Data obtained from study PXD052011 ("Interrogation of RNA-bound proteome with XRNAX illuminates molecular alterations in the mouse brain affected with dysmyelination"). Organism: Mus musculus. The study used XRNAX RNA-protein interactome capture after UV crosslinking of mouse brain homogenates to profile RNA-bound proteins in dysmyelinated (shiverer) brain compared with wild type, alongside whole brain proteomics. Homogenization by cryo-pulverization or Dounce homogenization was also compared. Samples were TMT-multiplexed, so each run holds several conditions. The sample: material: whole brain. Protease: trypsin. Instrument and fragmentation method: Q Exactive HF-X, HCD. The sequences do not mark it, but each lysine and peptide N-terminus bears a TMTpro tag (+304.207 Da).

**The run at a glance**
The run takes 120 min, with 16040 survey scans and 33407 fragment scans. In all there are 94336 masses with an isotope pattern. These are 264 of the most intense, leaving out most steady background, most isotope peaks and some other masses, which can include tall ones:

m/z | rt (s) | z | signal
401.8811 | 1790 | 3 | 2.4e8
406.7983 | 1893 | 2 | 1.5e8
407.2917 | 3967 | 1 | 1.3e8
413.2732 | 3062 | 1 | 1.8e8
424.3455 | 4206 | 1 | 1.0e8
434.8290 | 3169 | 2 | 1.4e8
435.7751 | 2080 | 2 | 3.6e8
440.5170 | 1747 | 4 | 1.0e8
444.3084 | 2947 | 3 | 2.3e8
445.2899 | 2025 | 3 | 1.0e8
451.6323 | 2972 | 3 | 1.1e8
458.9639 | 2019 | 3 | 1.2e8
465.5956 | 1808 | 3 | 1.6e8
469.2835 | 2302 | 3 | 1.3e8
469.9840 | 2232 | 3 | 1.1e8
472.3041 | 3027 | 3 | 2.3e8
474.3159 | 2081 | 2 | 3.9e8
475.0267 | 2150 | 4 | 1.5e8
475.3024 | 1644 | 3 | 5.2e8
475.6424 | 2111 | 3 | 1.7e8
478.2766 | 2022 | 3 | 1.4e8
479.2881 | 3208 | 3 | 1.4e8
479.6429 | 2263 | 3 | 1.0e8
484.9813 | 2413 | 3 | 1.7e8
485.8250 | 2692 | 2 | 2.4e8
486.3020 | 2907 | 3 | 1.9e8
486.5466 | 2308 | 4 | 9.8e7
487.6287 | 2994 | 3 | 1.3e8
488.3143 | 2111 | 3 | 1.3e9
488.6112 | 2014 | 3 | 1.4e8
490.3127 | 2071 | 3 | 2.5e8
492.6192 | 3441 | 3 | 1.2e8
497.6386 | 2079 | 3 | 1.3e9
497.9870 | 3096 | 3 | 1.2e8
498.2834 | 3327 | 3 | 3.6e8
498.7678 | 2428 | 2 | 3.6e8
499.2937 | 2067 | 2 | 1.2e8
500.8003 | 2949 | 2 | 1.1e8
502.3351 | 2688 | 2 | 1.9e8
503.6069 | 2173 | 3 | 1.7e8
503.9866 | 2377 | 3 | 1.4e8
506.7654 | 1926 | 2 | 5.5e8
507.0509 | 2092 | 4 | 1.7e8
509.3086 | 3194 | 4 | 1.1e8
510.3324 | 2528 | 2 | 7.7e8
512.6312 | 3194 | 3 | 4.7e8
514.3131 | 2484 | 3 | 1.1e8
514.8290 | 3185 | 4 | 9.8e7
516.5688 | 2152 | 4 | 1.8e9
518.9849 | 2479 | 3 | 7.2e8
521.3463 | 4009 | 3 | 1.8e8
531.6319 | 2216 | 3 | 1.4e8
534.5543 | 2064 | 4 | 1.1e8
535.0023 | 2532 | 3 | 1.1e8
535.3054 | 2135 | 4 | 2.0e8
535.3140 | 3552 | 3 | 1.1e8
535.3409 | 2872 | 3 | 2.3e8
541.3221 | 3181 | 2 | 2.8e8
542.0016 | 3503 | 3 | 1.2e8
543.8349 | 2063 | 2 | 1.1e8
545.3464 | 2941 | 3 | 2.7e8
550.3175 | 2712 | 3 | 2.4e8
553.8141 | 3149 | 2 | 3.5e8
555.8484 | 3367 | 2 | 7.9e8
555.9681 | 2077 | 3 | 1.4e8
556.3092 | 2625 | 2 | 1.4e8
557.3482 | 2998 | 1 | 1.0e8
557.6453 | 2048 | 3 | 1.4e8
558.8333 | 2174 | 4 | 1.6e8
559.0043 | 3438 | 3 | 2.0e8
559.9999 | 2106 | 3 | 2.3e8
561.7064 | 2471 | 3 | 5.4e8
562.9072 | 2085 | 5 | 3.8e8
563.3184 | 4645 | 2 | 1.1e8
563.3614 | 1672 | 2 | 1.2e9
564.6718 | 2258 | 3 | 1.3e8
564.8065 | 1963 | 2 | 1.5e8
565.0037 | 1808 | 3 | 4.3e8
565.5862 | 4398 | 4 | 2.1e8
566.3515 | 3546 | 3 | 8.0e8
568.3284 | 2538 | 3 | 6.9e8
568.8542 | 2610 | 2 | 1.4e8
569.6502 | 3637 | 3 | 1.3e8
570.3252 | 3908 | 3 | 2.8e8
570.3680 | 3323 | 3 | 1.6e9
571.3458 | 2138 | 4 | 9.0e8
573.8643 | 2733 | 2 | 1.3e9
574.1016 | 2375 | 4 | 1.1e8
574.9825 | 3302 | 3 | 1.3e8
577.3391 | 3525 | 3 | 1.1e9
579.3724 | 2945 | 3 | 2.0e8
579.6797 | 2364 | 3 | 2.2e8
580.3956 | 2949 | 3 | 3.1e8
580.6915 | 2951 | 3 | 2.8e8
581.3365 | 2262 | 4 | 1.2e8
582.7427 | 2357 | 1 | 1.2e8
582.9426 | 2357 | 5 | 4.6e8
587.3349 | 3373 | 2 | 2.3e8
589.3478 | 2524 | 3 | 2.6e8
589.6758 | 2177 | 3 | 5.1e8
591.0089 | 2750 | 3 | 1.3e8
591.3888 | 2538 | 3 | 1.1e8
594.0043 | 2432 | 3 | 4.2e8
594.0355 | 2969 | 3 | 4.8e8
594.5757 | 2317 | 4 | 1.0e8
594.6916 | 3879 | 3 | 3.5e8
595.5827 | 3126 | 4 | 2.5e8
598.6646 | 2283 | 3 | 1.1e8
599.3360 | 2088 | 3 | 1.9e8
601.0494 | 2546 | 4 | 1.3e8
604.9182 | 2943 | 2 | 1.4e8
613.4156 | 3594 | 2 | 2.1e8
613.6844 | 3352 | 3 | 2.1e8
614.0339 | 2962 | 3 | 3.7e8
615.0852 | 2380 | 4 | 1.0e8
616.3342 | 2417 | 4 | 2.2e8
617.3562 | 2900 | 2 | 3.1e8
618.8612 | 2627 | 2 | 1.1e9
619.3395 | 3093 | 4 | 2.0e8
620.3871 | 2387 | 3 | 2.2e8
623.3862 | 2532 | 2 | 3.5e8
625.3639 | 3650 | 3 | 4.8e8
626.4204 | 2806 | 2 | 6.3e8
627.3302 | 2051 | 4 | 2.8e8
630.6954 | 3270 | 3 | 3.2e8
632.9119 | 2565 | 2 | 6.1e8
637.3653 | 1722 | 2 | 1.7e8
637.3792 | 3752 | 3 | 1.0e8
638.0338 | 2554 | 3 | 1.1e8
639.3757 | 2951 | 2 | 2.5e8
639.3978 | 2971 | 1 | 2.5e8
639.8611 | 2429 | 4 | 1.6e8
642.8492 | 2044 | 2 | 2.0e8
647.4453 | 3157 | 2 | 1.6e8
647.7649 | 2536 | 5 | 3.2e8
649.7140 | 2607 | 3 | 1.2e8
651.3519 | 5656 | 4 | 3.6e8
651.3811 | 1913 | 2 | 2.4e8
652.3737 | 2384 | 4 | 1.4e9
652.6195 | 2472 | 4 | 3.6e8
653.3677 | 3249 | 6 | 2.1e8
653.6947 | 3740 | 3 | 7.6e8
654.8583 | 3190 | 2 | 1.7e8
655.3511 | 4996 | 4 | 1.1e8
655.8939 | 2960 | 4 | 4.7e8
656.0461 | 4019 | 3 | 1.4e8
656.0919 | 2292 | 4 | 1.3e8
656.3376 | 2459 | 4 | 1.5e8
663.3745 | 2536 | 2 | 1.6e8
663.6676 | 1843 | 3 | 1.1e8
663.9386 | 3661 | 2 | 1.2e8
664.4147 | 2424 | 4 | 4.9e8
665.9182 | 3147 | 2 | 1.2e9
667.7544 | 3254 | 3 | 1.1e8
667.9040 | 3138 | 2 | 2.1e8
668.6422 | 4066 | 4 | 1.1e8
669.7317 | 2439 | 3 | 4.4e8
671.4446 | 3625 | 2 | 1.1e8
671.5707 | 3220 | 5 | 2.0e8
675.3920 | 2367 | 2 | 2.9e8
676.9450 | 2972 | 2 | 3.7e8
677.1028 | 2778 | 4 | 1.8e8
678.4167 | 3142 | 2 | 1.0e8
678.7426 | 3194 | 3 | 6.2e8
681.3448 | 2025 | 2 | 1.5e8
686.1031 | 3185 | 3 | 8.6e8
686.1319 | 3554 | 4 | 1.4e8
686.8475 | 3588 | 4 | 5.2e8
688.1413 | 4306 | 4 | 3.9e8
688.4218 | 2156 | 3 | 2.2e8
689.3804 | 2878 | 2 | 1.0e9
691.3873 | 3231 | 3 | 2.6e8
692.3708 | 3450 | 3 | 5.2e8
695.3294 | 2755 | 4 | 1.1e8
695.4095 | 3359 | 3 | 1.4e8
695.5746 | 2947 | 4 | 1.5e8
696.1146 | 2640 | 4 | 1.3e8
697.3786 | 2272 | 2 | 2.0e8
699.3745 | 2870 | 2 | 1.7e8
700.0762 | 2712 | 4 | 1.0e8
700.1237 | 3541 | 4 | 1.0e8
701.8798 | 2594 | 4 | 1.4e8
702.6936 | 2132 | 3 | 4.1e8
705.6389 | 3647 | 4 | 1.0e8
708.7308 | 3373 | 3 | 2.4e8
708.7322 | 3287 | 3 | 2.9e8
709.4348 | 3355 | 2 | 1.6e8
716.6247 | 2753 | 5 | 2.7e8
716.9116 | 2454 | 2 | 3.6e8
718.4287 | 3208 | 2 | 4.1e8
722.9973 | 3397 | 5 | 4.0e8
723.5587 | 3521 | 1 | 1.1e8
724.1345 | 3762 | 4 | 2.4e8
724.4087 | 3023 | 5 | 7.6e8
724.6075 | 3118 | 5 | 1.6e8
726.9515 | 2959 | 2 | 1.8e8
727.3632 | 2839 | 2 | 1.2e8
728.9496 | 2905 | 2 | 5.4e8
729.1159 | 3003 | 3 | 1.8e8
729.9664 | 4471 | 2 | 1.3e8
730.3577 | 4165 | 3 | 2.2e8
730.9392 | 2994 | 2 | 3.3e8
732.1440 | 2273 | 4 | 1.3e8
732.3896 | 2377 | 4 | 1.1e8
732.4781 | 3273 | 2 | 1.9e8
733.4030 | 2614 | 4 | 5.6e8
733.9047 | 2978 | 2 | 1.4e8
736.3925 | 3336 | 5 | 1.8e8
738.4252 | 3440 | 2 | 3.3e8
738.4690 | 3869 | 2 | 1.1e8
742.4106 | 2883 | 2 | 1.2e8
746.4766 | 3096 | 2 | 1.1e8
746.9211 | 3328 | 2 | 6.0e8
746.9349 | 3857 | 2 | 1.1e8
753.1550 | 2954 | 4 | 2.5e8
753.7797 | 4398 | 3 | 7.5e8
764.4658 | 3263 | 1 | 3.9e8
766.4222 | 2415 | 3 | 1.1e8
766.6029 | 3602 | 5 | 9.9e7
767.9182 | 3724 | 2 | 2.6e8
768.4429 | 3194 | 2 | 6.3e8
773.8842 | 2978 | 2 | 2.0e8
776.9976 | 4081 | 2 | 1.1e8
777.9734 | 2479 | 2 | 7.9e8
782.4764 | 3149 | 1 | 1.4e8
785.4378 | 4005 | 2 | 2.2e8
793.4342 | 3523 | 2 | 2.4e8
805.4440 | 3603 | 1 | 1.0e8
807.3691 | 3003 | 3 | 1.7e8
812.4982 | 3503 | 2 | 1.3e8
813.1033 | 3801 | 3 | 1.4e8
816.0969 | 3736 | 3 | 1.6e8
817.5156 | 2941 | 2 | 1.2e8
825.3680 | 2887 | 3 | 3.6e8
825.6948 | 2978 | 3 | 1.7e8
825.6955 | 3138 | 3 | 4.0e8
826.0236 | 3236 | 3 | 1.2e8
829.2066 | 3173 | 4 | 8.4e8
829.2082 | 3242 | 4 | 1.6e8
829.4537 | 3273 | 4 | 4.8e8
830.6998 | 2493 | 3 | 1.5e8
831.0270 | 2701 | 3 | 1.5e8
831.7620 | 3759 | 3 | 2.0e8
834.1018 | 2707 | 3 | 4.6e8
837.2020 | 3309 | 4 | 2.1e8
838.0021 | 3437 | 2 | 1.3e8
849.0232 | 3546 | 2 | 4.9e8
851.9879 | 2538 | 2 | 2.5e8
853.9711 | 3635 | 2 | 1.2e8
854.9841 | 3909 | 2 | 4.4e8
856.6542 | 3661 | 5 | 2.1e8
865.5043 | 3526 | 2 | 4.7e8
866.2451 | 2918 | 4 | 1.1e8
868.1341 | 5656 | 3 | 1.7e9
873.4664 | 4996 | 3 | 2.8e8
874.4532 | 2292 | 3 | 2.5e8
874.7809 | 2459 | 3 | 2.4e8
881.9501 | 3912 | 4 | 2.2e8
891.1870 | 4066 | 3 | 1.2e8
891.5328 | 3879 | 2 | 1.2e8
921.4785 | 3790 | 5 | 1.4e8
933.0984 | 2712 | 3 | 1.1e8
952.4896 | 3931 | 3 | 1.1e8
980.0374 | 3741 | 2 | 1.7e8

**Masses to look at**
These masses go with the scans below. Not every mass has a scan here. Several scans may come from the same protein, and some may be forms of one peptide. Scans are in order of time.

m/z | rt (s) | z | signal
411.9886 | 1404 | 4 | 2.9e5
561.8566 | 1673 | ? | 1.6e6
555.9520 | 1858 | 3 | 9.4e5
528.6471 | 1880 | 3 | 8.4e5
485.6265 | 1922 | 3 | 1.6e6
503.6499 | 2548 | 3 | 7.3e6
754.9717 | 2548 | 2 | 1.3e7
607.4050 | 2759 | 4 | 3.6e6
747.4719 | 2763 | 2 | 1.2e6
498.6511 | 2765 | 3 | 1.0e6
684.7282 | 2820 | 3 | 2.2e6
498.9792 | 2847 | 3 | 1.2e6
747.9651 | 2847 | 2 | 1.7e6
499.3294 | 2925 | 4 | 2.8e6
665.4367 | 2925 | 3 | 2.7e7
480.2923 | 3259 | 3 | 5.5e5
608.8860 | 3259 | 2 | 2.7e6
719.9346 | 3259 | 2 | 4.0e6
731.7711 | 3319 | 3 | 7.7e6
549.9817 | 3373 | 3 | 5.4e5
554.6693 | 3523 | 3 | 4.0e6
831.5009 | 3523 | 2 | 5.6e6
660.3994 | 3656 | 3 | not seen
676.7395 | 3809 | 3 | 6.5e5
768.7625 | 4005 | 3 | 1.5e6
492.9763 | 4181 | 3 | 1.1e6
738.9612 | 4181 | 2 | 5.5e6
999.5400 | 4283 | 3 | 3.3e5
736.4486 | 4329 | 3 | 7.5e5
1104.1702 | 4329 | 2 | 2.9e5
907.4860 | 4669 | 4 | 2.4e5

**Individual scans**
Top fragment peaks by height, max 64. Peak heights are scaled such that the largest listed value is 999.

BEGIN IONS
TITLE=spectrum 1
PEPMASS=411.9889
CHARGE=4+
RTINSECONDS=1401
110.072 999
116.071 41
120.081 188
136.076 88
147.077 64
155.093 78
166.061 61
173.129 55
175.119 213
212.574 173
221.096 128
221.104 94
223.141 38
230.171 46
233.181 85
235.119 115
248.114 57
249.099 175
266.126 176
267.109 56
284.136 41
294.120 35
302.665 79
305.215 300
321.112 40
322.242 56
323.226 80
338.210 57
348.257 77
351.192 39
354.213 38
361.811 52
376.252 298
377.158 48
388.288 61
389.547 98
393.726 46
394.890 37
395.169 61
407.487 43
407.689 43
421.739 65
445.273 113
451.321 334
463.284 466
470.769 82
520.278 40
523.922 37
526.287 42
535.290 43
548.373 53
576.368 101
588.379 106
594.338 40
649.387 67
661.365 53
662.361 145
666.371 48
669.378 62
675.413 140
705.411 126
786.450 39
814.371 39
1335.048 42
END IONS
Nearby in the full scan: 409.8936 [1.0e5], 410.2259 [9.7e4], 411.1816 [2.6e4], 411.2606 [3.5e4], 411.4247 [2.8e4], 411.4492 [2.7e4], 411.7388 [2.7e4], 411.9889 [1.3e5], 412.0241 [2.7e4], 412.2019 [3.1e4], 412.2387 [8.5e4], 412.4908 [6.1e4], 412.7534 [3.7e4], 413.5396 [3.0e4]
What each peak is: 451.321 y1 +K, 588.379 y2 +H, 675.413 y3 +S, 338.210 y3^2, 470.769 y5^2 +HQ, 535.290 y6^2 +E, 394.890 y7^3 +L, 376.252 b1 +A, 463.284 b2 +S, 576.368 b3 +L, 705.411 b4 +E, 421.739 b5^2 +H, 786.450 y4-NH3, 393.726 y4-NH3^2, 526.287 y6-H2O^2, 445.273 b2-H2O, 520.278 b7-H2O^2, 348.257 a1, 548.373 a3, 407.487 precursor-H2O^4, 249.099 internal-EH-H2O, 266.126 internal-HQ, 267.109 internal-EH, 377.158 internal-EHQ-H2O, 395.169 internal-EHQ, 110.072 Imm-H, 305.215 tag ion
Best candidate: ASLEHQSHK (prob. 99%)
Source protein: Osteopontin (Spp1, P10923)

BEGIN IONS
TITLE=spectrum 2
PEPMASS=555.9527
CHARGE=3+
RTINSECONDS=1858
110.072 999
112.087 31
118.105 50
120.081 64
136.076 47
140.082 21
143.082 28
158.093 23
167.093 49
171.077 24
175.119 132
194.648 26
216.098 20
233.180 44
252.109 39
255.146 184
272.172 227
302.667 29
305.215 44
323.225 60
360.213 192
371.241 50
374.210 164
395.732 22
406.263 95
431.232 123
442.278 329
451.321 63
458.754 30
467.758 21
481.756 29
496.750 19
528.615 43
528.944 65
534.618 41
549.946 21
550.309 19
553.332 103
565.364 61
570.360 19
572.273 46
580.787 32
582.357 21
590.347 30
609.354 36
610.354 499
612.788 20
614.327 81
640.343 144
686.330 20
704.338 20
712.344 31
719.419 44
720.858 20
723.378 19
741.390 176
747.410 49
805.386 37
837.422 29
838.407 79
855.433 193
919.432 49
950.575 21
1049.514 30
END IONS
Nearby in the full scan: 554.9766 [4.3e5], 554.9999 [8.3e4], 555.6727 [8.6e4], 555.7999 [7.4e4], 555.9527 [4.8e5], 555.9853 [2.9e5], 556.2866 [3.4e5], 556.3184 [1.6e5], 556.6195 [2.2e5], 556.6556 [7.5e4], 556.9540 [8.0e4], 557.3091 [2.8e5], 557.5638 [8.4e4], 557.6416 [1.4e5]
What each peak is: 175.119 y1 +R, 272.172 y2 +P, 371.241 y3 +V, 442.278 y4 +A, 704.338 y6 +M[Oxidation]D, 805.386 y7 +T, 919.432 y8 +N, 406.263 b1 +T, 553.332 b2 +F, 610.354 b3 +G, 747.410 b4 +H, 374.210 b4^2, 431.232 b5^2 +N, 481.756 b6^2 +T, 612.788 b8^2 +M[Oxidation]D, 158.093 y1-NH3, 255.146 y2-NH3, 640.343 y6-CH4SO, 686.330 y6-H2O, 741.390 y7-CH4SO, 855.433 y8-CH4SO, 1049.514 y10-CH4SO, 582.357 a3, 719.419 a4, 534.618 precursor-CH4SO^3, 549.946 precursor-H2O^3, 216.098 internal-NT, 252.109 internal-HN, 110.072 Imm-H, 112.087 Imm-R-NH3, 120.081 Imm-F, 305.215 tag ion
Best candidate: TFGHNTM[Oxidation]DAVPR (prob. 99%)
Source protein: Solute carrier family 12 member 2 (Slc12a2, P55012)

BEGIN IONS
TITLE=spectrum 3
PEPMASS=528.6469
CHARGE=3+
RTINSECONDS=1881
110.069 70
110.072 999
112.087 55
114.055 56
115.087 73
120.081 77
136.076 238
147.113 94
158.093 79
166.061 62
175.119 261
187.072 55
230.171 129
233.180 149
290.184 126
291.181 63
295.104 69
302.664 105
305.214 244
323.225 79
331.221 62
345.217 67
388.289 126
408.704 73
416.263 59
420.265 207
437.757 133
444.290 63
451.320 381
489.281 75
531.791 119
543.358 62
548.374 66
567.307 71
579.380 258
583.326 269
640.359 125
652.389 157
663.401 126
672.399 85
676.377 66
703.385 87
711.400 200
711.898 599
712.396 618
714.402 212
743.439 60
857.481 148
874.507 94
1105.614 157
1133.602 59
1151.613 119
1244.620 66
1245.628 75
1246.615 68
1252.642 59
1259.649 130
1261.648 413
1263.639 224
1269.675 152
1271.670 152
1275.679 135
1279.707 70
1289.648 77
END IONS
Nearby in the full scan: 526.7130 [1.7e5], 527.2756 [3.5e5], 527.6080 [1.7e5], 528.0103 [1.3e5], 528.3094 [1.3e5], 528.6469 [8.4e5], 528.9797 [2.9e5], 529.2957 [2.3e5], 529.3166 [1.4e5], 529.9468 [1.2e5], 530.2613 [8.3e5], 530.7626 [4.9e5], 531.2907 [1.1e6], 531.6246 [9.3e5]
What each peak is: 451.320 y1 +K, 579.380 y3 +GA, 345.217 b3^2 +RVQ[Deamidated], 874.507 b5 +AN, 437.757 b5^2, 531.791 b7^2 +MG, 1133.602 b8 +A, 567.307 b8^2, 543.358 b2-NH3, 672.399 b3-NH3, 743.439 b4-NH3, 857.481 b5-NH3, 1105.614 a8, 112.087 Imm-R-NH3, 305.214 tag ion
Best candidate: RVQ[Deamidated]ANMGAK (prob. 98%)
Source protein: Methylmalonate-semialdehyde/malonate-semialdehyde dehydrogenase [acylating], mitochondrial (Aldh6a1, Q9EQ20)

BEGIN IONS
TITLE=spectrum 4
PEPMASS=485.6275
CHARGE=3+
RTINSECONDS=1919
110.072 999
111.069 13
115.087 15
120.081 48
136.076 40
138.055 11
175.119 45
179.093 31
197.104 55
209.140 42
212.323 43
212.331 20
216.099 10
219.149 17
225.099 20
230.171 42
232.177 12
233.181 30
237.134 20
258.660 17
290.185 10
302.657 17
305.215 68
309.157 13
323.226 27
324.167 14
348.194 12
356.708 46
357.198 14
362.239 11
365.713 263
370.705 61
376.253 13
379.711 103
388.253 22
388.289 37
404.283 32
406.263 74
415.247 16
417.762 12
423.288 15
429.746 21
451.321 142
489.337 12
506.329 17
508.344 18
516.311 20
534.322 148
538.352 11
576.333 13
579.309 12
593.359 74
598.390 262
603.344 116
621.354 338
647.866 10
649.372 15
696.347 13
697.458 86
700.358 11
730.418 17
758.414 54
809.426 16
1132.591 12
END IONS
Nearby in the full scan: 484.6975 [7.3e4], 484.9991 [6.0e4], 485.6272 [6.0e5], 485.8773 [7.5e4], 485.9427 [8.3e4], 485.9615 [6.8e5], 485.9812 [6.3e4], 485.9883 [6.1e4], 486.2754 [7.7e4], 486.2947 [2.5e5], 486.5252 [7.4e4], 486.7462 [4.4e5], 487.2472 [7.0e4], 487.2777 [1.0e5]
What each peak is: 451.321 y1 +K, 598.390 y2 +F, 697.458 y3 +V, 417.762 y4^2 +H, 406.263 b1 +T, 534.322 b2 +Q, 621.354 b3 +S, 758.414 b4 +H, 379.711 b4^2, 516.311 b2-H2O, 603.344 b3-H2O, 370.705 b4-H2O^2, 506.329 a2, 593.359 a3, 730.418 a4, 197.104 internal-SH-CO, 209.140 internal-HV-CO, 216.099 internal-QS, 225.099 internal-SH, 237.134 internal-HV, 324.167 internal-SHV, 110.072 Imm-H, 120.081 Imm-F, 305.215 tag ion
Best candidate: TQSHVFK (prob. 99%)
Source protein: Calcium-binding and coiled-coil domain-containing protein 1 (Calcoco1, Q8CGU1)

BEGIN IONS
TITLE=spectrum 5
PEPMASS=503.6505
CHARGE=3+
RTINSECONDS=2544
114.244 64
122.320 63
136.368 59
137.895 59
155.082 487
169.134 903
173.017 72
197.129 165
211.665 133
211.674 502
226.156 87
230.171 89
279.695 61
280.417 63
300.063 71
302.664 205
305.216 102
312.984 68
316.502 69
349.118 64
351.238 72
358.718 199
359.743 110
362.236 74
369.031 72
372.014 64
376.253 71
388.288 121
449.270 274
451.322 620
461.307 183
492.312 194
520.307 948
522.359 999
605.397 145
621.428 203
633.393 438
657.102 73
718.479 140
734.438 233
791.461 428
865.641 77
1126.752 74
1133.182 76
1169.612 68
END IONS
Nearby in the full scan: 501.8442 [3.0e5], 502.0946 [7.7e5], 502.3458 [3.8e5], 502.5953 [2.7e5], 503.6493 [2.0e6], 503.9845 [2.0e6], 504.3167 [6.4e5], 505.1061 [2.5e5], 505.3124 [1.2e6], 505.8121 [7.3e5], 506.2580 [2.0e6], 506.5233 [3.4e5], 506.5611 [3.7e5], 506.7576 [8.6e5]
What each peak is: 451.322 y1 +K, 522.359 y2 +A, 621.428 y3 +V, 718.479 y4 +P, 359.743 y4^2, 362.236 b1 +G, 449.270 b2 +S, 520.307 b3 +A, 633.393 b4 +I, 734.438 b5 +T, 791.461 b6 +G, 492.312 a3, 605.397 a4, 155.082 internal-GP, 169.134 internal-PV-CO, 197.129 internal-PV, 305.216 tag ion
Best candidate: GSAITGPVAK (prob. 99%)
Source protein: Large ribosomal subunit protein uL14 (Rpl23, P62830)

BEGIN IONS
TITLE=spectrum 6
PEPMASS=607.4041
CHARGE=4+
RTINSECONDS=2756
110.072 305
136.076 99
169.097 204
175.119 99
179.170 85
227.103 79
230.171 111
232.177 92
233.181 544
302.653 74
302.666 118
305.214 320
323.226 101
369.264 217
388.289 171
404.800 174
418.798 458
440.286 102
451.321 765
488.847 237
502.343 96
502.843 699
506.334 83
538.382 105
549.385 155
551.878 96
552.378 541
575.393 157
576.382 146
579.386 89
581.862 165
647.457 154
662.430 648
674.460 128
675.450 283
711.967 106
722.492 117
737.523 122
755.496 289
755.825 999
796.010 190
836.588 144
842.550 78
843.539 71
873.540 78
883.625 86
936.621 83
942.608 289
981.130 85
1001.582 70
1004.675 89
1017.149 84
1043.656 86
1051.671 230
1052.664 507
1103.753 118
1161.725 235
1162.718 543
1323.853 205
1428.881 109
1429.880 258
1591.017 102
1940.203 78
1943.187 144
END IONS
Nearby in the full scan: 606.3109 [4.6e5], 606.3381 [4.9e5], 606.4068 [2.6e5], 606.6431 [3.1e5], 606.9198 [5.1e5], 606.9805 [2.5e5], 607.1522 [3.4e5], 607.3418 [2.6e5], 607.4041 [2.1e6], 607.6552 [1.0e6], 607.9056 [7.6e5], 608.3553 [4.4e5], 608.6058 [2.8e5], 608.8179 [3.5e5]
What each peak is: 451.321 y1 +K, 883.625 y2 +K, 549.385 y4^2 +TL, 1323.853 y6 +PE, 662.430 y6^2, 711.967 y7^2 +V, 1591.017 y9 +PA, 796.010 y9^2, 737.523 b1 +K, 369.264 b1^2, 836.588 b2 +V, 418.798 b2^2, 1004.675 b4 +PA, 502.843 b4^2, 1103.753 b5 +V, 552.378 b5^2, 873.540 internal-PETLK, 305.214 tag ion
Best candidate: KVPAVPETLKK (prob. 99%)
Source protein: Large ribosomal subunit protein uL30 (Rpl7, P14148)

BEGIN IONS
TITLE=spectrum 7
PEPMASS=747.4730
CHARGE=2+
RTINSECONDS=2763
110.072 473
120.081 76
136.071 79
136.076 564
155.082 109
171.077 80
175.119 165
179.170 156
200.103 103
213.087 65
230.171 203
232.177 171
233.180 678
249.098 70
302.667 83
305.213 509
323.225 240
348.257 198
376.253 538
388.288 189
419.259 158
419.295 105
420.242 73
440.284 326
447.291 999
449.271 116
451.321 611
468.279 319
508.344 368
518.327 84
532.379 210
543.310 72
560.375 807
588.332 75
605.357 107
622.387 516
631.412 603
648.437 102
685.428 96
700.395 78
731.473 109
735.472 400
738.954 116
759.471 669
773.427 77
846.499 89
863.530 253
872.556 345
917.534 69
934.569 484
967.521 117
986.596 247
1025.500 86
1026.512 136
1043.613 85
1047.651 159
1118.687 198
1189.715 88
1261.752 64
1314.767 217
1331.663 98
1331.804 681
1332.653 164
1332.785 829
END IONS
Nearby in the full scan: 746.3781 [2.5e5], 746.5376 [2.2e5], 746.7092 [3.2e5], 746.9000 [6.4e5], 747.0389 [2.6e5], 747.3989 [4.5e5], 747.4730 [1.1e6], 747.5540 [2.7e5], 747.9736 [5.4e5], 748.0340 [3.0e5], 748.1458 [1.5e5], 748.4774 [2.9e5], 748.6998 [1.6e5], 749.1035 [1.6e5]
What each peak is: 451.321 y1 +K, 508.344 y2 +G, 622.387 y3 +N, 735.472 y4 +L, 863.530 y5 +Q, 934.569 y6 +A, 1047.651 y7 +I, 1118.687 y8 +A, 376.253 b1 +A, 447.291 b2 +A, 560.375 b3 +I, 631.412 b4 +A, 759.471 b5 +Q, 872.556 b6 +L, 986.596 b7 +N, 1043.613 b8 +G, 605.357 y3-NH3, 846.499 y5-NH3, 917.534 y6-NH3, 348.257 a1, 419.295 a2, 532.379 a3, 731.473 a5, 738.954 precursor-NH3^2, 200.103 internal-AQ, 305.213 tag ion
Best candidate: AAIAQLNGK (prob. 99%)
Source protein: RNA-binding protein 14 (Rbm14, Q8C2Q3)

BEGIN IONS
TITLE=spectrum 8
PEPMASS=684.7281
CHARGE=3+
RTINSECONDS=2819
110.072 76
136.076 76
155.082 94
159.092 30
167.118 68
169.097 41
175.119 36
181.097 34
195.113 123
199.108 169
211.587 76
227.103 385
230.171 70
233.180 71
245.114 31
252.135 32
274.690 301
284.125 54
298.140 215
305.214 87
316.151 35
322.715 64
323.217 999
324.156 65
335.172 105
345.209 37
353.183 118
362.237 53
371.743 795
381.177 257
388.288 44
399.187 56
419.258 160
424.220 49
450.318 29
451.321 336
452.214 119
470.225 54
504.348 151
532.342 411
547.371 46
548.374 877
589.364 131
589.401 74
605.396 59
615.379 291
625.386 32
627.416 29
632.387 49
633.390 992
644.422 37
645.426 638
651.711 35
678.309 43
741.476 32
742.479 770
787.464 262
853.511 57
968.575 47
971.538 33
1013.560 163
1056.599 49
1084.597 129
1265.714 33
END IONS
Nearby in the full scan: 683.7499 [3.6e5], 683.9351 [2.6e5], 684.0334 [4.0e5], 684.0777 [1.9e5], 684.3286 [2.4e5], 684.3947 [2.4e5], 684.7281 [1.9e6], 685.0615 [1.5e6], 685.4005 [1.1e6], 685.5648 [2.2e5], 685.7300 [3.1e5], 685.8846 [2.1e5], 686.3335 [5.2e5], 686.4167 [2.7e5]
What each peak is: 451.321 y1 +K, 548.374 y2 +P, 274.690 y2^2, 645.426 y3 +P, 323.217 y3^2, 742.479 y4 +P, 371.743 y4^2, 968.575 y6 +PE, 1265.714 y9 +PEA, 362.237 b1 +G, 419.258 b2 +G, 532.342 b3 +I, 633.390 b4 +T, 787.464 b6 +PG, 1013.560 b8 +PE, 1084.597 b9 +A, 627.416 y3-H2O, 853.511 y5-H2O, 615.379 b4-H2O, 504.348 a3, 605.396 a4, 1056.599 a9, 155.082 internal-PG, 167.118 internal-PP-CO, 169.097 internal-AP, 181.097 internal-TP-H2O, 195.113 internal-PP, 199.108 internal-TP, 227.103 internal-PE, 252.135 internal-PGP, 284.125 internal-GPE, 298.140 internal-PEA, 324.156 internal-PEP, 353.183 internal-TPGP, 381.177 internal-PGPE, 452.214 internal-PGPEA, 305.214 tag ion
Best candidate: GGITPGPEAPEPPPK (prob. 99%)
Source protein: Disks large-associated protein 4 (Dlgap4, B1AZP2)

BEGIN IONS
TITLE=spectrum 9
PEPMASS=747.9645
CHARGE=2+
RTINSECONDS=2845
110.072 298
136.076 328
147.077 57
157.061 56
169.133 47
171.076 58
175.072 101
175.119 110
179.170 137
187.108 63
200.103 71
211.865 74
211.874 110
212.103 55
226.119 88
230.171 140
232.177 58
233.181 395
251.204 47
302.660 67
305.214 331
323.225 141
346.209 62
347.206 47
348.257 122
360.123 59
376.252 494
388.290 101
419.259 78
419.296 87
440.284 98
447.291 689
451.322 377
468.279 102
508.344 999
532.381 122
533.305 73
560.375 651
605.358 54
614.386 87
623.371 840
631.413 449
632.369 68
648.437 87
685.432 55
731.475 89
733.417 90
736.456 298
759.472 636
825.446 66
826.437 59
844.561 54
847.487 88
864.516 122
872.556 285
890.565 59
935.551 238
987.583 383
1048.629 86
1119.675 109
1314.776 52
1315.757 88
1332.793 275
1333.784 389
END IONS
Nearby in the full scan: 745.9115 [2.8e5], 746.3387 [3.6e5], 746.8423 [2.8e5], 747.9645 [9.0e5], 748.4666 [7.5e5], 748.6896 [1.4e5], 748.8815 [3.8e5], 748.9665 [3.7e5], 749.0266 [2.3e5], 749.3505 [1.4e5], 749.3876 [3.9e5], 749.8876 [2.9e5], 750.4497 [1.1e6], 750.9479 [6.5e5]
Compared with scan 7, this peptide measures about 0.98 Da heavier. The peaks in common include scan 7's b1, b2, b3, b4, b5, b6, y1 and y2. Shifted by that mass: scan 7's b7 to 987.583, y3 to 623.371, y4 to 736.456, y5 to 864.516, y6 to 935.551.
What each peak is: 451.322 y1 +K, 508.344 y2 +G, 623.371 y3 +N[Deamidated], 736.456 y4 +L, 864.516 y5 +Q, 935.551 y6 +A, 468.279 y6^2, 1048.629 y7 +I, 1119.675 y8 +A, 376.252 b1 +A, 447.291 b2 +A, 560.375 b3 +I, 631.413 b4 +A, 759.472 b5 +Q, 872.556 b6 +L, 987.583 b7 +N[Deamidated], 605.358 y3-H2O, 847.487 y5-NH3, 348.257 a1, 419.296 a2, 532.381 a3, 731.475 a5, 844.561 a6, 200.103 internal-AQ, 305.214 tag ion
Best candidate: AAIAQLN[Deamidated]GK (prob. 99%)
Source protein: RNA-binding protein 14 (Rbm14, Q8C2Q3)

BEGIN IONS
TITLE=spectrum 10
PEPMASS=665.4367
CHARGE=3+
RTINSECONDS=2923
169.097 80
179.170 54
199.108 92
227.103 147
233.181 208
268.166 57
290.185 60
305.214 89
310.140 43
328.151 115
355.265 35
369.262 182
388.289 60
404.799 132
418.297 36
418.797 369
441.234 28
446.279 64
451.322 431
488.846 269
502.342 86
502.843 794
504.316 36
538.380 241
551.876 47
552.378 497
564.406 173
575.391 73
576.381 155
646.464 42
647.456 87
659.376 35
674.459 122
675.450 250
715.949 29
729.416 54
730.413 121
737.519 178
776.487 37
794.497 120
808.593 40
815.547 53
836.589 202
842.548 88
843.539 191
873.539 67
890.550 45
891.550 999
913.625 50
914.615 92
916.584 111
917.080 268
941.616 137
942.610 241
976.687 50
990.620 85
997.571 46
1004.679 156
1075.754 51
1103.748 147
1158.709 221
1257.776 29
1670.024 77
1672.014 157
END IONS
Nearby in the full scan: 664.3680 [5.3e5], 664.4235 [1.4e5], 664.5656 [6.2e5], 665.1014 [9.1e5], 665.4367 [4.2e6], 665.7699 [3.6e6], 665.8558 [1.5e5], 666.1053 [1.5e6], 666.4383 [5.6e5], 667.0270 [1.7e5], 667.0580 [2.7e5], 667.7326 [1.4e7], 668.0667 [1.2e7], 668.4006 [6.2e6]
Compared with scan 6, the neutral mass is about 432.30 Da lighter. Shared peaks include scan 6's b1^2, b2, b2^2, b4, b4^2, b5, b5^2 and y1. Shifted by that mass, divided by the ion's charge: scan 6's y6 to 891.550 (y5 here), y6^2 to 446.279 (y5^2 here), y9 to 1158.709 (y8 here).
What each peak is: 451.322 y1 +K, 564.406 y2 +L, 794.497 y4 +ET, 891.550 y5 +P, 446.279 y5^2, 990.620 y6 +V, 1158.709 y8 +PA, 1257.776 y9 +V, 737.519 b1 +K, 369.262 b1^2, 836.589 b2 +V, 418.797 b2^2, 1004.679 b4 +PA, 502.843 b4^2, 1103.748 b5 +V, 552.378 b5^2, 715.949 b8^2 +PET, 776.487 y4-H2O, 873.539 y5-H2O, 808.593 a2, 976.687 a4, 1075.754 a5, 169.097 internal-PA, 199.108 internal-PE-CO, 227.103 internal-PE, 268.166 internal-VPA, 310.140 internal-PET-H2O, 328.151 internal-PET, 441.234 internal-PETL, 305.214 tag ion
Best candidate: KVPAVPETLK (prob. 99%)
Source protein: Large ribosomal subunit protein uL30 (Rpl7, P14148)

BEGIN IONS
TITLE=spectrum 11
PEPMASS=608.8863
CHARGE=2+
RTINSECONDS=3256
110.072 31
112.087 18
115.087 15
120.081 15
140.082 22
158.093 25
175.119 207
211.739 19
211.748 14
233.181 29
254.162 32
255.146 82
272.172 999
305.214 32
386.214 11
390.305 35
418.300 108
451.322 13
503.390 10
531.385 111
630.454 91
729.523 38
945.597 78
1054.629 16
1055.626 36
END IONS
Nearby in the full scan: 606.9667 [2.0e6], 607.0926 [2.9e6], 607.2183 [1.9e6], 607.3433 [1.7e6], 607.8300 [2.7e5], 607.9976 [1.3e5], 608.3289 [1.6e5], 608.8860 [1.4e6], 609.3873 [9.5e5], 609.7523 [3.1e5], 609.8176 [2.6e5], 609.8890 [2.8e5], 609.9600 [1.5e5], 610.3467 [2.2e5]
What each peak is: 175.119 y1 +R, 272.172 y2 +P, 418.300 b1 +L, 531.385 b2 +L, 630.454 b3 +V, 729.523 b4 +V, 945.597 b6 +TD, 158.093 y1-NH3, 254.162 y2-H2O, 255.146 y2-NH3, 390.305 a1, 503.390 a2, 112.087 Imm-R-NH3, 305.214 tag ion
Best candidate: LLVVTDPR (prob. 99%)
Source protein: Small ribosomal subunit protein uS2 (Rpsa, P14206)

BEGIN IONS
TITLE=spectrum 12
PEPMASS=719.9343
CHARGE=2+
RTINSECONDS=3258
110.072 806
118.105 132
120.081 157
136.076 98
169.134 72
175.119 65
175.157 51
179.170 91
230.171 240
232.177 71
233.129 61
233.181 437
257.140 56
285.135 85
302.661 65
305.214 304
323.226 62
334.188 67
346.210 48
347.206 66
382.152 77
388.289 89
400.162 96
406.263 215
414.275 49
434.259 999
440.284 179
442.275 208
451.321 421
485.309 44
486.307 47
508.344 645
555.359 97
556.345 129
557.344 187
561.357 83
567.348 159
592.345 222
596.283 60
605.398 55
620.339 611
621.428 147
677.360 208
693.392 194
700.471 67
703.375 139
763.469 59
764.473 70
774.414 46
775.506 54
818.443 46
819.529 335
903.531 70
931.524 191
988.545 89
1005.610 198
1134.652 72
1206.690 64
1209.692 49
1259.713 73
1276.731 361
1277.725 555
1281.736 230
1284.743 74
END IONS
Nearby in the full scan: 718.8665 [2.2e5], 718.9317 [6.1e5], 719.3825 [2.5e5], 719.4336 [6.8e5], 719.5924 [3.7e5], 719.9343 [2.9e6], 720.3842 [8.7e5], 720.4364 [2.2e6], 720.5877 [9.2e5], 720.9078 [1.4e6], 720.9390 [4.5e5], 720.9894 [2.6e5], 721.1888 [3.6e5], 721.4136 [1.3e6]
What each peak is: 451.321 y1 +K, 508.344 y2 +G, 621.428 y3 +L, 819.529 y5 +TP, 1005.610 y6 +W, 434.259 b1 +E, 620.339 b2 +W, 818.443 b4 +TP, 931.524 b5 +L, 988.545 b6 +G, 700.471 y4-H2O, 703.375 b3-H2O, 406.263 a1, 592.345 a2, 693.392 a3, 903.531 a5, 305.214 tag ion
Best candidate: EWTPLGK (prob. 95%)
Source protein: AP-3 complex subunit beta-1 (Ap3b1, Q9Z1T1)

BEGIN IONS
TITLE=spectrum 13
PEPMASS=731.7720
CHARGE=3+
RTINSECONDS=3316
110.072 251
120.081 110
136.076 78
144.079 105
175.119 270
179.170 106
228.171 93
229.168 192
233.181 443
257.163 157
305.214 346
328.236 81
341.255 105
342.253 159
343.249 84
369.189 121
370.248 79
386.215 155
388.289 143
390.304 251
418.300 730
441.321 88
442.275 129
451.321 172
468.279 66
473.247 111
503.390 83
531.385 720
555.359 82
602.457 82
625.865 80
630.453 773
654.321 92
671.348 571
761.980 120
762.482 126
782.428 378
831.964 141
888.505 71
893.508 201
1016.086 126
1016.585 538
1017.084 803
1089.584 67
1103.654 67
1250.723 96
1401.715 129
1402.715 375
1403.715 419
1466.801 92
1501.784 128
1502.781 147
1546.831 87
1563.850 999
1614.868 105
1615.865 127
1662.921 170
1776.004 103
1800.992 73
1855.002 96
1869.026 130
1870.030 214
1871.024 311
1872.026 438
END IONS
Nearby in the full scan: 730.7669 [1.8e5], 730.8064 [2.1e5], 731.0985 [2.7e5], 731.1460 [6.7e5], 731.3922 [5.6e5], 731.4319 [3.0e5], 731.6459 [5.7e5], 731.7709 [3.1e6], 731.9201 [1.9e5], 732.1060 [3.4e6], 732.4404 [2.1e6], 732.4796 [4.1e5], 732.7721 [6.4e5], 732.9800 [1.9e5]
What each peak is: 175.119 y1 +R, 386.215 y3 +PN, 473.247 y4 +S, 671.348 y6 +PT, 1103.654 y7 +K, 1250.723 y8 +F, 625.865 y8^2, 1466.801 y10 +SE, 1563.850 y11 +P, 782.428 y11^2, 1662.921 y12 +V, 831.964 y12^2, 1776.004 y13 +I, 888.505 y13^2, 418.300 b1 +L, 531.385 b2 +I, 630.453 b3 +V, 761.980 b8^2, 369.189 y3-NH3, 654.321 y6-NH3, 1546.831 y11-NH3, 390.304 a1, 503.390 a2, 602.457 a3, 893.508 internal-PSEFK, 120.081 Imm-F, 305.214 tag ion, 762.482 b8^2 M+1
Best candidate: LIVPSEFKPTSPNR (prob. 99%)
Source protein: Electrogenic sodium bicarbonate cotransporter 1 (Slc4a4, O88343)

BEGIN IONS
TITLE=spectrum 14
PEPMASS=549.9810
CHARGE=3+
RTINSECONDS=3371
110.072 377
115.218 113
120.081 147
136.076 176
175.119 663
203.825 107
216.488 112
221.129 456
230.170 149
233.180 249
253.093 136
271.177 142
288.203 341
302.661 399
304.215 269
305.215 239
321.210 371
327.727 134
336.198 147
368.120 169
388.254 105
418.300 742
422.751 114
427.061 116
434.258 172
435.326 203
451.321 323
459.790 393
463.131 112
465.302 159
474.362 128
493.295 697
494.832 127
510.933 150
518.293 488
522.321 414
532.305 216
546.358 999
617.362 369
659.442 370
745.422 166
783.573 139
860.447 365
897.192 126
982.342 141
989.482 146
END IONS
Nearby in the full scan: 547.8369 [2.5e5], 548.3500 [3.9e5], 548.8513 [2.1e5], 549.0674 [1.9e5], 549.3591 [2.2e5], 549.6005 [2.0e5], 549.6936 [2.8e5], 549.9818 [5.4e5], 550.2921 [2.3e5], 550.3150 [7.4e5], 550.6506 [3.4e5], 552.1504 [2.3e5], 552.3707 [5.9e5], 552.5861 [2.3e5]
What each peak is: 175.119 y1 +R, 288.203 y2 +L, 518.293 y4 +TE, 617.362 y5 +V, 745.422 y6 +Q, 860.447 y7 +D, 989.482 y8 +E, 418.300 b1 +L, 546.358 b2 +Q, 659.442 b3 +L, 271.177 y2-NH3, 305.215 tag ion
Best candidate: LQLEDQVTELR (prob. 99%)
Source protein: Calcium-binding and coiled-coil domain-containing protein 1 (Calcoco1, Q8CGU1)

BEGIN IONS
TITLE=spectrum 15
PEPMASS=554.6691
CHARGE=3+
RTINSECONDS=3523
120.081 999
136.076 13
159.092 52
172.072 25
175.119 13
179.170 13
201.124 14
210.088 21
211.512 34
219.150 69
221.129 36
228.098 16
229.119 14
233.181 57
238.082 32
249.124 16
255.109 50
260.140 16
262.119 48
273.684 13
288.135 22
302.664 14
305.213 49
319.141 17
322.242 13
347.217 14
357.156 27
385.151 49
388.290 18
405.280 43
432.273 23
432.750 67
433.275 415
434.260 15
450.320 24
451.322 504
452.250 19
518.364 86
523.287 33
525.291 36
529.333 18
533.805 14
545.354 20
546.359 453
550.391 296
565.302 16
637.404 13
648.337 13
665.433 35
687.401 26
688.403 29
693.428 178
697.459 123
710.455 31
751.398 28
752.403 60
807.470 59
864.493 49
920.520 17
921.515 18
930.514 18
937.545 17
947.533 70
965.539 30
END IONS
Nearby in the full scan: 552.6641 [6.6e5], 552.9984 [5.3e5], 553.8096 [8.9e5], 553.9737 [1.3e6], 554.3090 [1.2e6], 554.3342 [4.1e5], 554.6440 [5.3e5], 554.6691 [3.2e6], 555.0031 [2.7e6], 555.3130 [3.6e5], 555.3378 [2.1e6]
What each peak is: 451.322 y1 +K, 550.391 y2 +V, 697.459 y3 +F, 433.275 b1 +Q, 546.359 b2 +I, 693.428 b3 +F, 807.470 b4 +N, 864.493 b5 +G, 965.539 b6 +T, 529.333 b2-NH3, 947.533 b6-H2O, 405.280 a1, 518.364 a2, 665.433 a3, 937.545 a6, 172.072 internal-NG, 221.129 internal-TF-CO, 249.124 internal-TF, 262.119 internal-FN, 319.141 internal-FNG, 120.081 Imm-F, 305.213 tag ion
Best candidate: QIFNGTFVK (prob. 99%)
Source protein: Large ribosomal subunit protein uL30 (Rpl7, P14148)

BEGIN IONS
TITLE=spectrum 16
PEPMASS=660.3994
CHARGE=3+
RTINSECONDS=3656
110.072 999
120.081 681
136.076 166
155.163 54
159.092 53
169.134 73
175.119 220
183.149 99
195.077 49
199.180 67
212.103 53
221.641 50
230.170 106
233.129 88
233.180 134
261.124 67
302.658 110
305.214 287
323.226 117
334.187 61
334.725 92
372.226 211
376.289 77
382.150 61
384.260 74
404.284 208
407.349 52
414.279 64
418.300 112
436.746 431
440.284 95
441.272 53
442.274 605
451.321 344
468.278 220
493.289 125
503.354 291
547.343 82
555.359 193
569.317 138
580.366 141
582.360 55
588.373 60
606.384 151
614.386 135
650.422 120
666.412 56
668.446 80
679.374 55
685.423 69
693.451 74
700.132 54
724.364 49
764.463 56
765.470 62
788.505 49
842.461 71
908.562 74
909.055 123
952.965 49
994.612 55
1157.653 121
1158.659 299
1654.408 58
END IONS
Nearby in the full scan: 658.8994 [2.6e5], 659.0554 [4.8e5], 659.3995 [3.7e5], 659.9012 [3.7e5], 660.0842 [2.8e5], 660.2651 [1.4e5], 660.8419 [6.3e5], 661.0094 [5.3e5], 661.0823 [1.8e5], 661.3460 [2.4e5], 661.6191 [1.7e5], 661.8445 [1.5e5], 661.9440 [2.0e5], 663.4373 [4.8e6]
What each peak is: 451.321 y1 +K, 580.366 y2 +E, 693.451 y3 +L, 994.612 y6 +TSL, 418.300 b1 +L, 606.384 b3 +ST, 372.226 b4^2 +H, 436.746 b5^2 +E, 493.289 b6^2 +L, 588.373 b3-H2O, 110.072 Imm-H, 305.214 tag ion
Best candidate: LSTHELTSLLEK (prob. 90%)
Source protein: Myosin phosphatase Rho-interacting protein (Mprip, Q5SWZ5)

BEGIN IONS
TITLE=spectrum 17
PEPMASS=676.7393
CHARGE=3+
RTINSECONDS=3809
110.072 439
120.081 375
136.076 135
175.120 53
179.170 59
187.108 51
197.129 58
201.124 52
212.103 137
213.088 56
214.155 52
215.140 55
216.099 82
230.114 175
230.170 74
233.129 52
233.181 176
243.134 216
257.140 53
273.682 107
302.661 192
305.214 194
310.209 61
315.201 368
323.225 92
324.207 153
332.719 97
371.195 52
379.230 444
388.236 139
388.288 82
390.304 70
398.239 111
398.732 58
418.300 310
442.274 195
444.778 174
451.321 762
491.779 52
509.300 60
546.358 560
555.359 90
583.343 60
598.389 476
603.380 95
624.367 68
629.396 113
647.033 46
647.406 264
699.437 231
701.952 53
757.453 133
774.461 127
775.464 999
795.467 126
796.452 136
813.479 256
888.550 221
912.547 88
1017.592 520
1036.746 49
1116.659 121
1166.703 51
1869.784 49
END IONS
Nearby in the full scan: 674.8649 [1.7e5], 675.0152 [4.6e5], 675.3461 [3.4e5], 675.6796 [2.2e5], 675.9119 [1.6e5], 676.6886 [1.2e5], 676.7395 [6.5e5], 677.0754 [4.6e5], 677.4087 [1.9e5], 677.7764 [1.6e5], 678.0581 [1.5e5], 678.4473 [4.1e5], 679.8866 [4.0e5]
What each peak is: 451.321 y1 +K, 598.389 y2 +F, 699.437 y3 +T, 813.479 y4 +N, 912.547 y5 +V, 418.300 b1 +I, 546.358 b2 +Q, 647.406 b3 +T, 775.464 b4 +Q, 888.550 b5 +I, 1017.592 b6 +E, 1116.659 b7 +V, 795.467 y4-H2O, 796.452 y4-NH3, 398.239 y4-H2O^2, 398.732 y4-NH3^2, 629.396 b3-H2O, 757.453 b4-H2O, 390.304 a1, 212.103 internal-QT-H2O, 215.140 internal-IE-CO, 216.099 internal-NT, 230.114 internal-QT, 243.134 internal-IE, 371.195 internal-QIE, 120.081 Imm-F, 305.214 tag ion
Best candidate: IQTQIEVVNTFK (prob. 99%)
Source protein: a variant or close relative of Plasma membrane calcium-transporting ATPase 2 (Atp2b2, Q9R0K7)

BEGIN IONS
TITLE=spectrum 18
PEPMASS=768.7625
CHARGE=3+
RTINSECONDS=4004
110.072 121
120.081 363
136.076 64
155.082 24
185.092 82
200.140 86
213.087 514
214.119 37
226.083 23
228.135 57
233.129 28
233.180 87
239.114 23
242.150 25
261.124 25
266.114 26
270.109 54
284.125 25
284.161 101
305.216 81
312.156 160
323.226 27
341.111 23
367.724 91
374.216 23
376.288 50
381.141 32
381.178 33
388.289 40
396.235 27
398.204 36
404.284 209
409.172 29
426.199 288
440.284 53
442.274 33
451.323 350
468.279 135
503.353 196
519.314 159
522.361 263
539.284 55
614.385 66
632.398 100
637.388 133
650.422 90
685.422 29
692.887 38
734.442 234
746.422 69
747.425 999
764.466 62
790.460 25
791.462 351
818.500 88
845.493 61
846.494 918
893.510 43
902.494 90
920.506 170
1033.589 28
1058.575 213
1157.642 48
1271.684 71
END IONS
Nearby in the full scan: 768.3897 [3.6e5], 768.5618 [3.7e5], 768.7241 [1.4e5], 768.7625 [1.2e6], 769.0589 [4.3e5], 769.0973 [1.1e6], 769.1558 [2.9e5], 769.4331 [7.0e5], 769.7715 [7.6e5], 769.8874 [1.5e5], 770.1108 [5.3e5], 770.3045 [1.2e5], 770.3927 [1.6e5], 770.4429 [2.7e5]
What each peak is: 451.323 y1 +K, 522.361 y2 +A, 637.388 y3 +D, 734.442 y4 +P, 367.724 y4^2, 791.462 y5 +G, 396.235 y5^2, 920.506 y6 +E, 1033.589 y7 +I, 404.284 b1 +V, 519.314 b2 +D, 632.398 b3 +I, 747.425 b4 +D, 846.494 b5 +V, 1058.575 b7 +PD, 1157.642 b8 +V, 1271.684 b9 +N, 902.494 y6-H2O, 614.385 b3-H2O, 376.288 a1, 818.500 a5, 155.082 internal-GP, 185.092 internal-PD-CO, 200.140 internal-NI-CO, 213.087 internal-PD, 214.119 internal-VN, 228.135 internal-NI, 266.114 internal-EGP-H2O, 270.109 internal-GPD, 284.125 internal-EGP, 312.156 internal-DVP, 426.199 internal-PDVN, 539.284 internal-PDVNI, 305.216 tag ion
Best candidate: VDIDVPDVNIEGPDAK (prob. 99%)
Source protein: AHNAK nucleoprotein (Ahnak, E9Q616)

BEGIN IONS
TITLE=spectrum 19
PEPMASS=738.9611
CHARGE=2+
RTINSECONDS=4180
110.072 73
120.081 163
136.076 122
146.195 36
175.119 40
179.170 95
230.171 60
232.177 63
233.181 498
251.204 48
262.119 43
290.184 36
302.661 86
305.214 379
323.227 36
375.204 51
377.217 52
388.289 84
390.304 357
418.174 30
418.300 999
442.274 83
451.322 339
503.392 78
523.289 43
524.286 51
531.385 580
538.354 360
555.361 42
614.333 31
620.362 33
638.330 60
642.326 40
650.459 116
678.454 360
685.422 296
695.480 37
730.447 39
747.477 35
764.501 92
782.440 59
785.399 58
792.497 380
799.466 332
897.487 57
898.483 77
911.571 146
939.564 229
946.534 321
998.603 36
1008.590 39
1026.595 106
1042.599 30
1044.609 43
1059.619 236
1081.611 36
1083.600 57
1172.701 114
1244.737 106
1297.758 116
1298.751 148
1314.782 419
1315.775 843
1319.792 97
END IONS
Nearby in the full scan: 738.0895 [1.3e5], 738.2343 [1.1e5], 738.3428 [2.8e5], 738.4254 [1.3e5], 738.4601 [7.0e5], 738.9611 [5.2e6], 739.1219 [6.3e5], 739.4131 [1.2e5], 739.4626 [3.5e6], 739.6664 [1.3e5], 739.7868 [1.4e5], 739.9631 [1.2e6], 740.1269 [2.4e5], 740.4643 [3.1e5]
What each peak is: 451.322 y1 +K, 538.354 y2 +S, 685.422 y3 +F, 799.466 y4 +N, 946.534 y5 +F, 1059.619 y6 +L, 418.300 b1 +L, 531.385 b2 +L, 678.454 b3 +F, 792.497 b4 +N, 939.564 b5 +F, 1026.595 b6 +S, 782.440 y4-NH3, 1042.599 y6-NH3, 1008.590 b6-H2O, 390.304 a1, 503.392 a2, 650.459 a3, 764.501 a4, 911.571 a5, 998.603 a6, 730.447 precursor-NH3^2, 262.119 internal-FN, 375.204 internal-LFN, 120.081 Imm-F, 305.214 tag ion
Best candidate: LLFNFSK (prob. 99%)
Source protein: Electrogenic sodium bicarbonate cotransporter 1 (Slc4a4, O88343)

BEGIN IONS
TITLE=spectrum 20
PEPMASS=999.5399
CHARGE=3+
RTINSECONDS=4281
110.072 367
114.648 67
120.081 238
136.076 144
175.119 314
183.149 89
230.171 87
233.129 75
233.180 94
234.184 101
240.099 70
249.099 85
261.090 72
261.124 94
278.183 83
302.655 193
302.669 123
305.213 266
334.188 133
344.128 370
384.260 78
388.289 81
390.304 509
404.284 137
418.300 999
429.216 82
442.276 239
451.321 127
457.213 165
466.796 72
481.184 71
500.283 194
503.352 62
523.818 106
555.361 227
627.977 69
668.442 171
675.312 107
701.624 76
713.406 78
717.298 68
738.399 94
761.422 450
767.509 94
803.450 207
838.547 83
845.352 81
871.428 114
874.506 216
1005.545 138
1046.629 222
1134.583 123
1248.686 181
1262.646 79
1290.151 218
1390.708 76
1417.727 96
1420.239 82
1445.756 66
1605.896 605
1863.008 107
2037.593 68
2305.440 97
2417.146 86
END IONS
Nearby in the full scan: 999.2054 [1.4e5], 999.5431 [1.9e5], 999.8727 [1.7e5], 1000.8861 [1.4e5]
What each peak is: 175.119 y1 +R, 500.283 y4 +PLD, 466.796 y5^2 +K, 1046.629 y6 +N, 523.818 y6^2, 1248.686 y8 +SD, 1605.896 y11 +PFL, 803.450 y11^2, 418.300 b1 +I, 761.422 b4 +PMD, 874.506 b5 +I, 1005.545 b6 +M, 1134.583 b7 +E, 1262.646 b8 +Q, 1390.708 b9 +Q, 390.304 a1, 261.090 internal-ME, 344.128 internal-PMD, 457.213 internal-PMDI, 717.298 internal-PMDIME, 120.081 Imm-F, 305.213 tag ion
Best candidate: IPMDIMEQQPFLSDNKPLDR via the M+1 peak (prob. 98%)
Source protein: Electrogenic sodium bicarbonate cotransporter 1 (Slc4a4, O88343)

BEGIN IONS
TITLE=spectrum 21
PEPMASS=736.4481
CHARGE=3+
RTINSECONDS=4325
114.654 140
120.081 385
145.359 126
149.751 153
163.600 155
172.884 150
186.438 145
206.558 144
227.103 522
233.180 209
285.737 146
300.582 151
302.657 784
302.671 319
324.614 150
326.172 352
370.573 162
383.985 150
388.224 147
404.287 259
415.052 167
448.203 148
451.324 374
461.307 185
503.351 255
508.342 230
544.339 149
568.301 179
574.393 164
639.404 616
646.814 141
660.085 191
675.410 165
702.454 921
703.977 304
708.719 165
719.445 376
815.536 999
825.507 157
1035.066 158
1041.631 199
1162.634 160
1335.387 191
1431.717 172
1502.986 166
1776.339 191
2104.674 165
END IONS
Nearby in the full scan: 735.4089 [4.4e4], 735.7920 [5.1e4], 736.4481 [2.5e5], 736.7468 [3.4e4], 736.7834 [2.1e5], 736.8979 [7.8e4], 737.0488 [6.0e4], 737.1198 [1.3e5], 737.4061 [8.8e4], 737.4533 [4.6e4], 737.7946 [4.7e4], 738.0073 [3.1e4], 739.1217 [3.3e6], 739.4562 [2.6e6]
What each peak is: 451.324 y1 +K, 639.404 y3 +ST, 825.507 y5 +SV, 404.287 b1 +V, 461.307 b2 +G, 574.393 b3 +I, 702.454 b4 +Q, 815.536 b5 +L, 1041.631 b7 +PE, 326.172 internal-PEV, 568.301 internal-PEVEL
Best candidate: VGIQLPEVELSVSTK (prob. 99%)
Source protein: AHNAK nucleoprotein (Ahnak, E9Q616)

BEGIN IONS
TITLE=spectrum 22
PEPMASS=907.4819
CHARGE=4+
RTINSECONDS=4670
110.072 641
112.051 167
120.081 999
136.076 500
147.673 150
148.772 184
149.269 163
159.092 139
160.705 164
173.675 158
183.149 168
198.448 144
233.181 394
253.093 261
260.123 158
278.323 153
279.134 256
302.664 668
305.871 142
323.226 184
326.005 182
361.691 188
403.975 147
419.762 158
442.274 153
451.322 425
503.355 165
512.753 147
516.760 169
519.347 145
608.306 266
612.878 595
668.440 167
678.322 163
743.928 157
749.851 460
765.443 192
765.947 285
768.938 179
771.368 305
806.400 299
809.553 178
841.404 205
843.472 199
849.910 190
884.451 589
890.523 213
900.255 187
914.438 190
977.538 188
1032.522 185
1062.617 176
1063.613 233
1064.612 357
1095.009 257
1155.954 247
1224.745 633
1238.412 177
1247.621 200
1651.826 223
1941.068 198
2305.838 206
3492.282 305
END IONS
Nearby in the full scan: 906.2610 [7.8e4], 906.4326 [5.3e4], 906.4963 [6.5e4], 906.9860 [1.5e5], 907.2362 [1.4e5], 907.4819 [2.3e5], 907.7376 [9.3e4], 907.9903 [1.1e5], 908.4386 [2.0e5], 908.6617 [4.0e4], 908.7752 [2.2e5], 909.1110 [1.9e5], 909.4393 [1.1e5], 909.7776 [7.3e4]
What each peak is: 451.322 y1 +K, 1224.745 y5, 612.878 y5^2, 890.523 y10^2, 608.306 b3 +GMD, 771.368 b4 +Y, 884.451 b5 +L, 749.851 b10^2, 806.400 b11^2 +L, 849.910 b12^2 +S, 1095.009 b16^2, 841.404 b12-NH3^2, 914.438 b13-H2O^2, 253.093 internal-HD, 110.072 Imm-H, 120.081 Imm-F, 136.076 Imm-Y
Best candidate: GMDYLFSQHDLSFLDDVIPEKDK via the M+2 peak (prob. 90%)
Source protein: Electrogenic sodium bicarbonate cotransporter 1 (Slc4a4, O88343)

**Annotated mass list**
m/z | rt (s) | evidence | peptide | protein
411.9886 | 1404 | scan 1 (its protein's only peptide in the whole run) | ASLEHQSHK | Spp1 (rests on one peptide)
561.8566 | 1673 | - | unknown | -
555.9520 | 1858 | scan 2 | TFGHNTM[Oxidation]DAVPR | Slc12a2
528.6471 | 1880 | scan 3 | RVQ[Deamidated]ANMGAK | Aldh6a1
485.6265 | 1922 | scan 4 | TQSHVFK | Calcoco1
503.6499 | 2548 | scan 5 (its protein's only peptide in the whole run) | GSAITGPVAK | Rpl23 (rests on one peptide)
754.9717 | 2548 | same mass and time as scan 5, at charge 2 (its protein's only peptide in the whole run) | GSAITGPVAK | Rpl23 (rests on one peptide)
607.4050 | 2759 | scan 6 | KVPAVPETLKK | Rpl7
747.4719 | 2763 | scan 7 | AAIAQLNGK | Rbm14
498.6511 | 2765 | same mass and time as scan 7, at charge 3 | AAIAQLNGK | Rbm14
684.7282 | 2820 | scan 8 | GGITPGPEAPEPPPK | Dlgap4
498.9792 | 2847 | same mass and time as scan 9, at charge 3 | AAIAQLN[Deamidated]GK | Rbm14
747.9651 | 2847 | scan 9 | AAIAQLN[Deamidated]GK | Rbm14
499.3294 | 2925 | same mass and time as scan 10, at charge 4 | KVPAVPETLK | Rpl7
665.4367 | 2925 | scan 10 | KVPAVPETLK | Rpl7
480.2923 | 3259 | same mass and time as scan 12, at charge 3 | EWTPLGK | Ap3b1
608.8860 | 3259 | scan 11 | LLVVTDPR | Rpsa
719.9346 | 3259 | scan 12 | EWTPLGK | Ap3b1
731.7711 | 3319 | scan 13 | LIVPSEFKPTSPNR | Slc4a4
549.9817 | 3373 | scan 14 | LQLEDQVTELR | Calcoco1
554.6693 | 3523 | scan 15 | QIFNGTFVK | Rpl7
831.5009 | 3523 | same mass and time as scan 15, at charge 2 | QIFNGTFVK | Rpl7
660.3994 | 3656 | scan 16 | LSTHELTSLLEK | Mprip
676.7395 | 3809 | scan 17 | IQTQIEVVNTFK | a variant or close relative of Atp2b2
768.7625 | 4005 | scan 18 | VDIDVPDVNIEGPDAK | Ahnak
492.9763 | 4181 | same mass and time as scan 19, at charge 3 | LLFNFSK | Slc4a4
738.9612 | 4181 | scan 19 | LLFNFSK | Slc4a4
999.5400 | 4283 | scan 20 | IPMDIMEQQPFLSDNKPLDR via the M+1 peak | Slc4a4
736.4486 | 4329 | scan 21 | VGIQLPEVELSVSTK | Ahnak
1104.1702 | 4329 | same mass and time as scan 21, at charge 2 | VGIQLPEVELSVSTK | Ahnak
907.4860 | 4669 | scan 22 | GMDYLFSQHDLSFLDDVIPEKDK via the M+2 peak | Slc4a4

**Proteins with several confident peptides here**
- Scans 4 and 14: 2 peptides of Calcium-binding and coiled-coil domain-containing protein 1 (Calcoco1, Q8CGU1). These scans cover residues 168-178 and 445-451 of its 691 residues.
- Scans 6, 10 and 15: 3 peptides of Large ribosomal subunit protein uL30 (Rpl7, P14148). These scans cover residues 32-42 and 138-146 of its 270 residues.
- Scans 13, 19, 20 and 22: 4 peptides of Electrogenic sodium bicarbonate cotransporter 1 (Slc4a4, O88343). These scans cover residues 538-544, 753-766, 989-1011 and 1047-1066 of its 1079 residues.
- Scans 18 and 21: 2 peptides of AHNAK nucleoprotein (Ahnak, E9Q616). These scans cover residues 1287-1302 and 5640-5654 of its 5656 residues.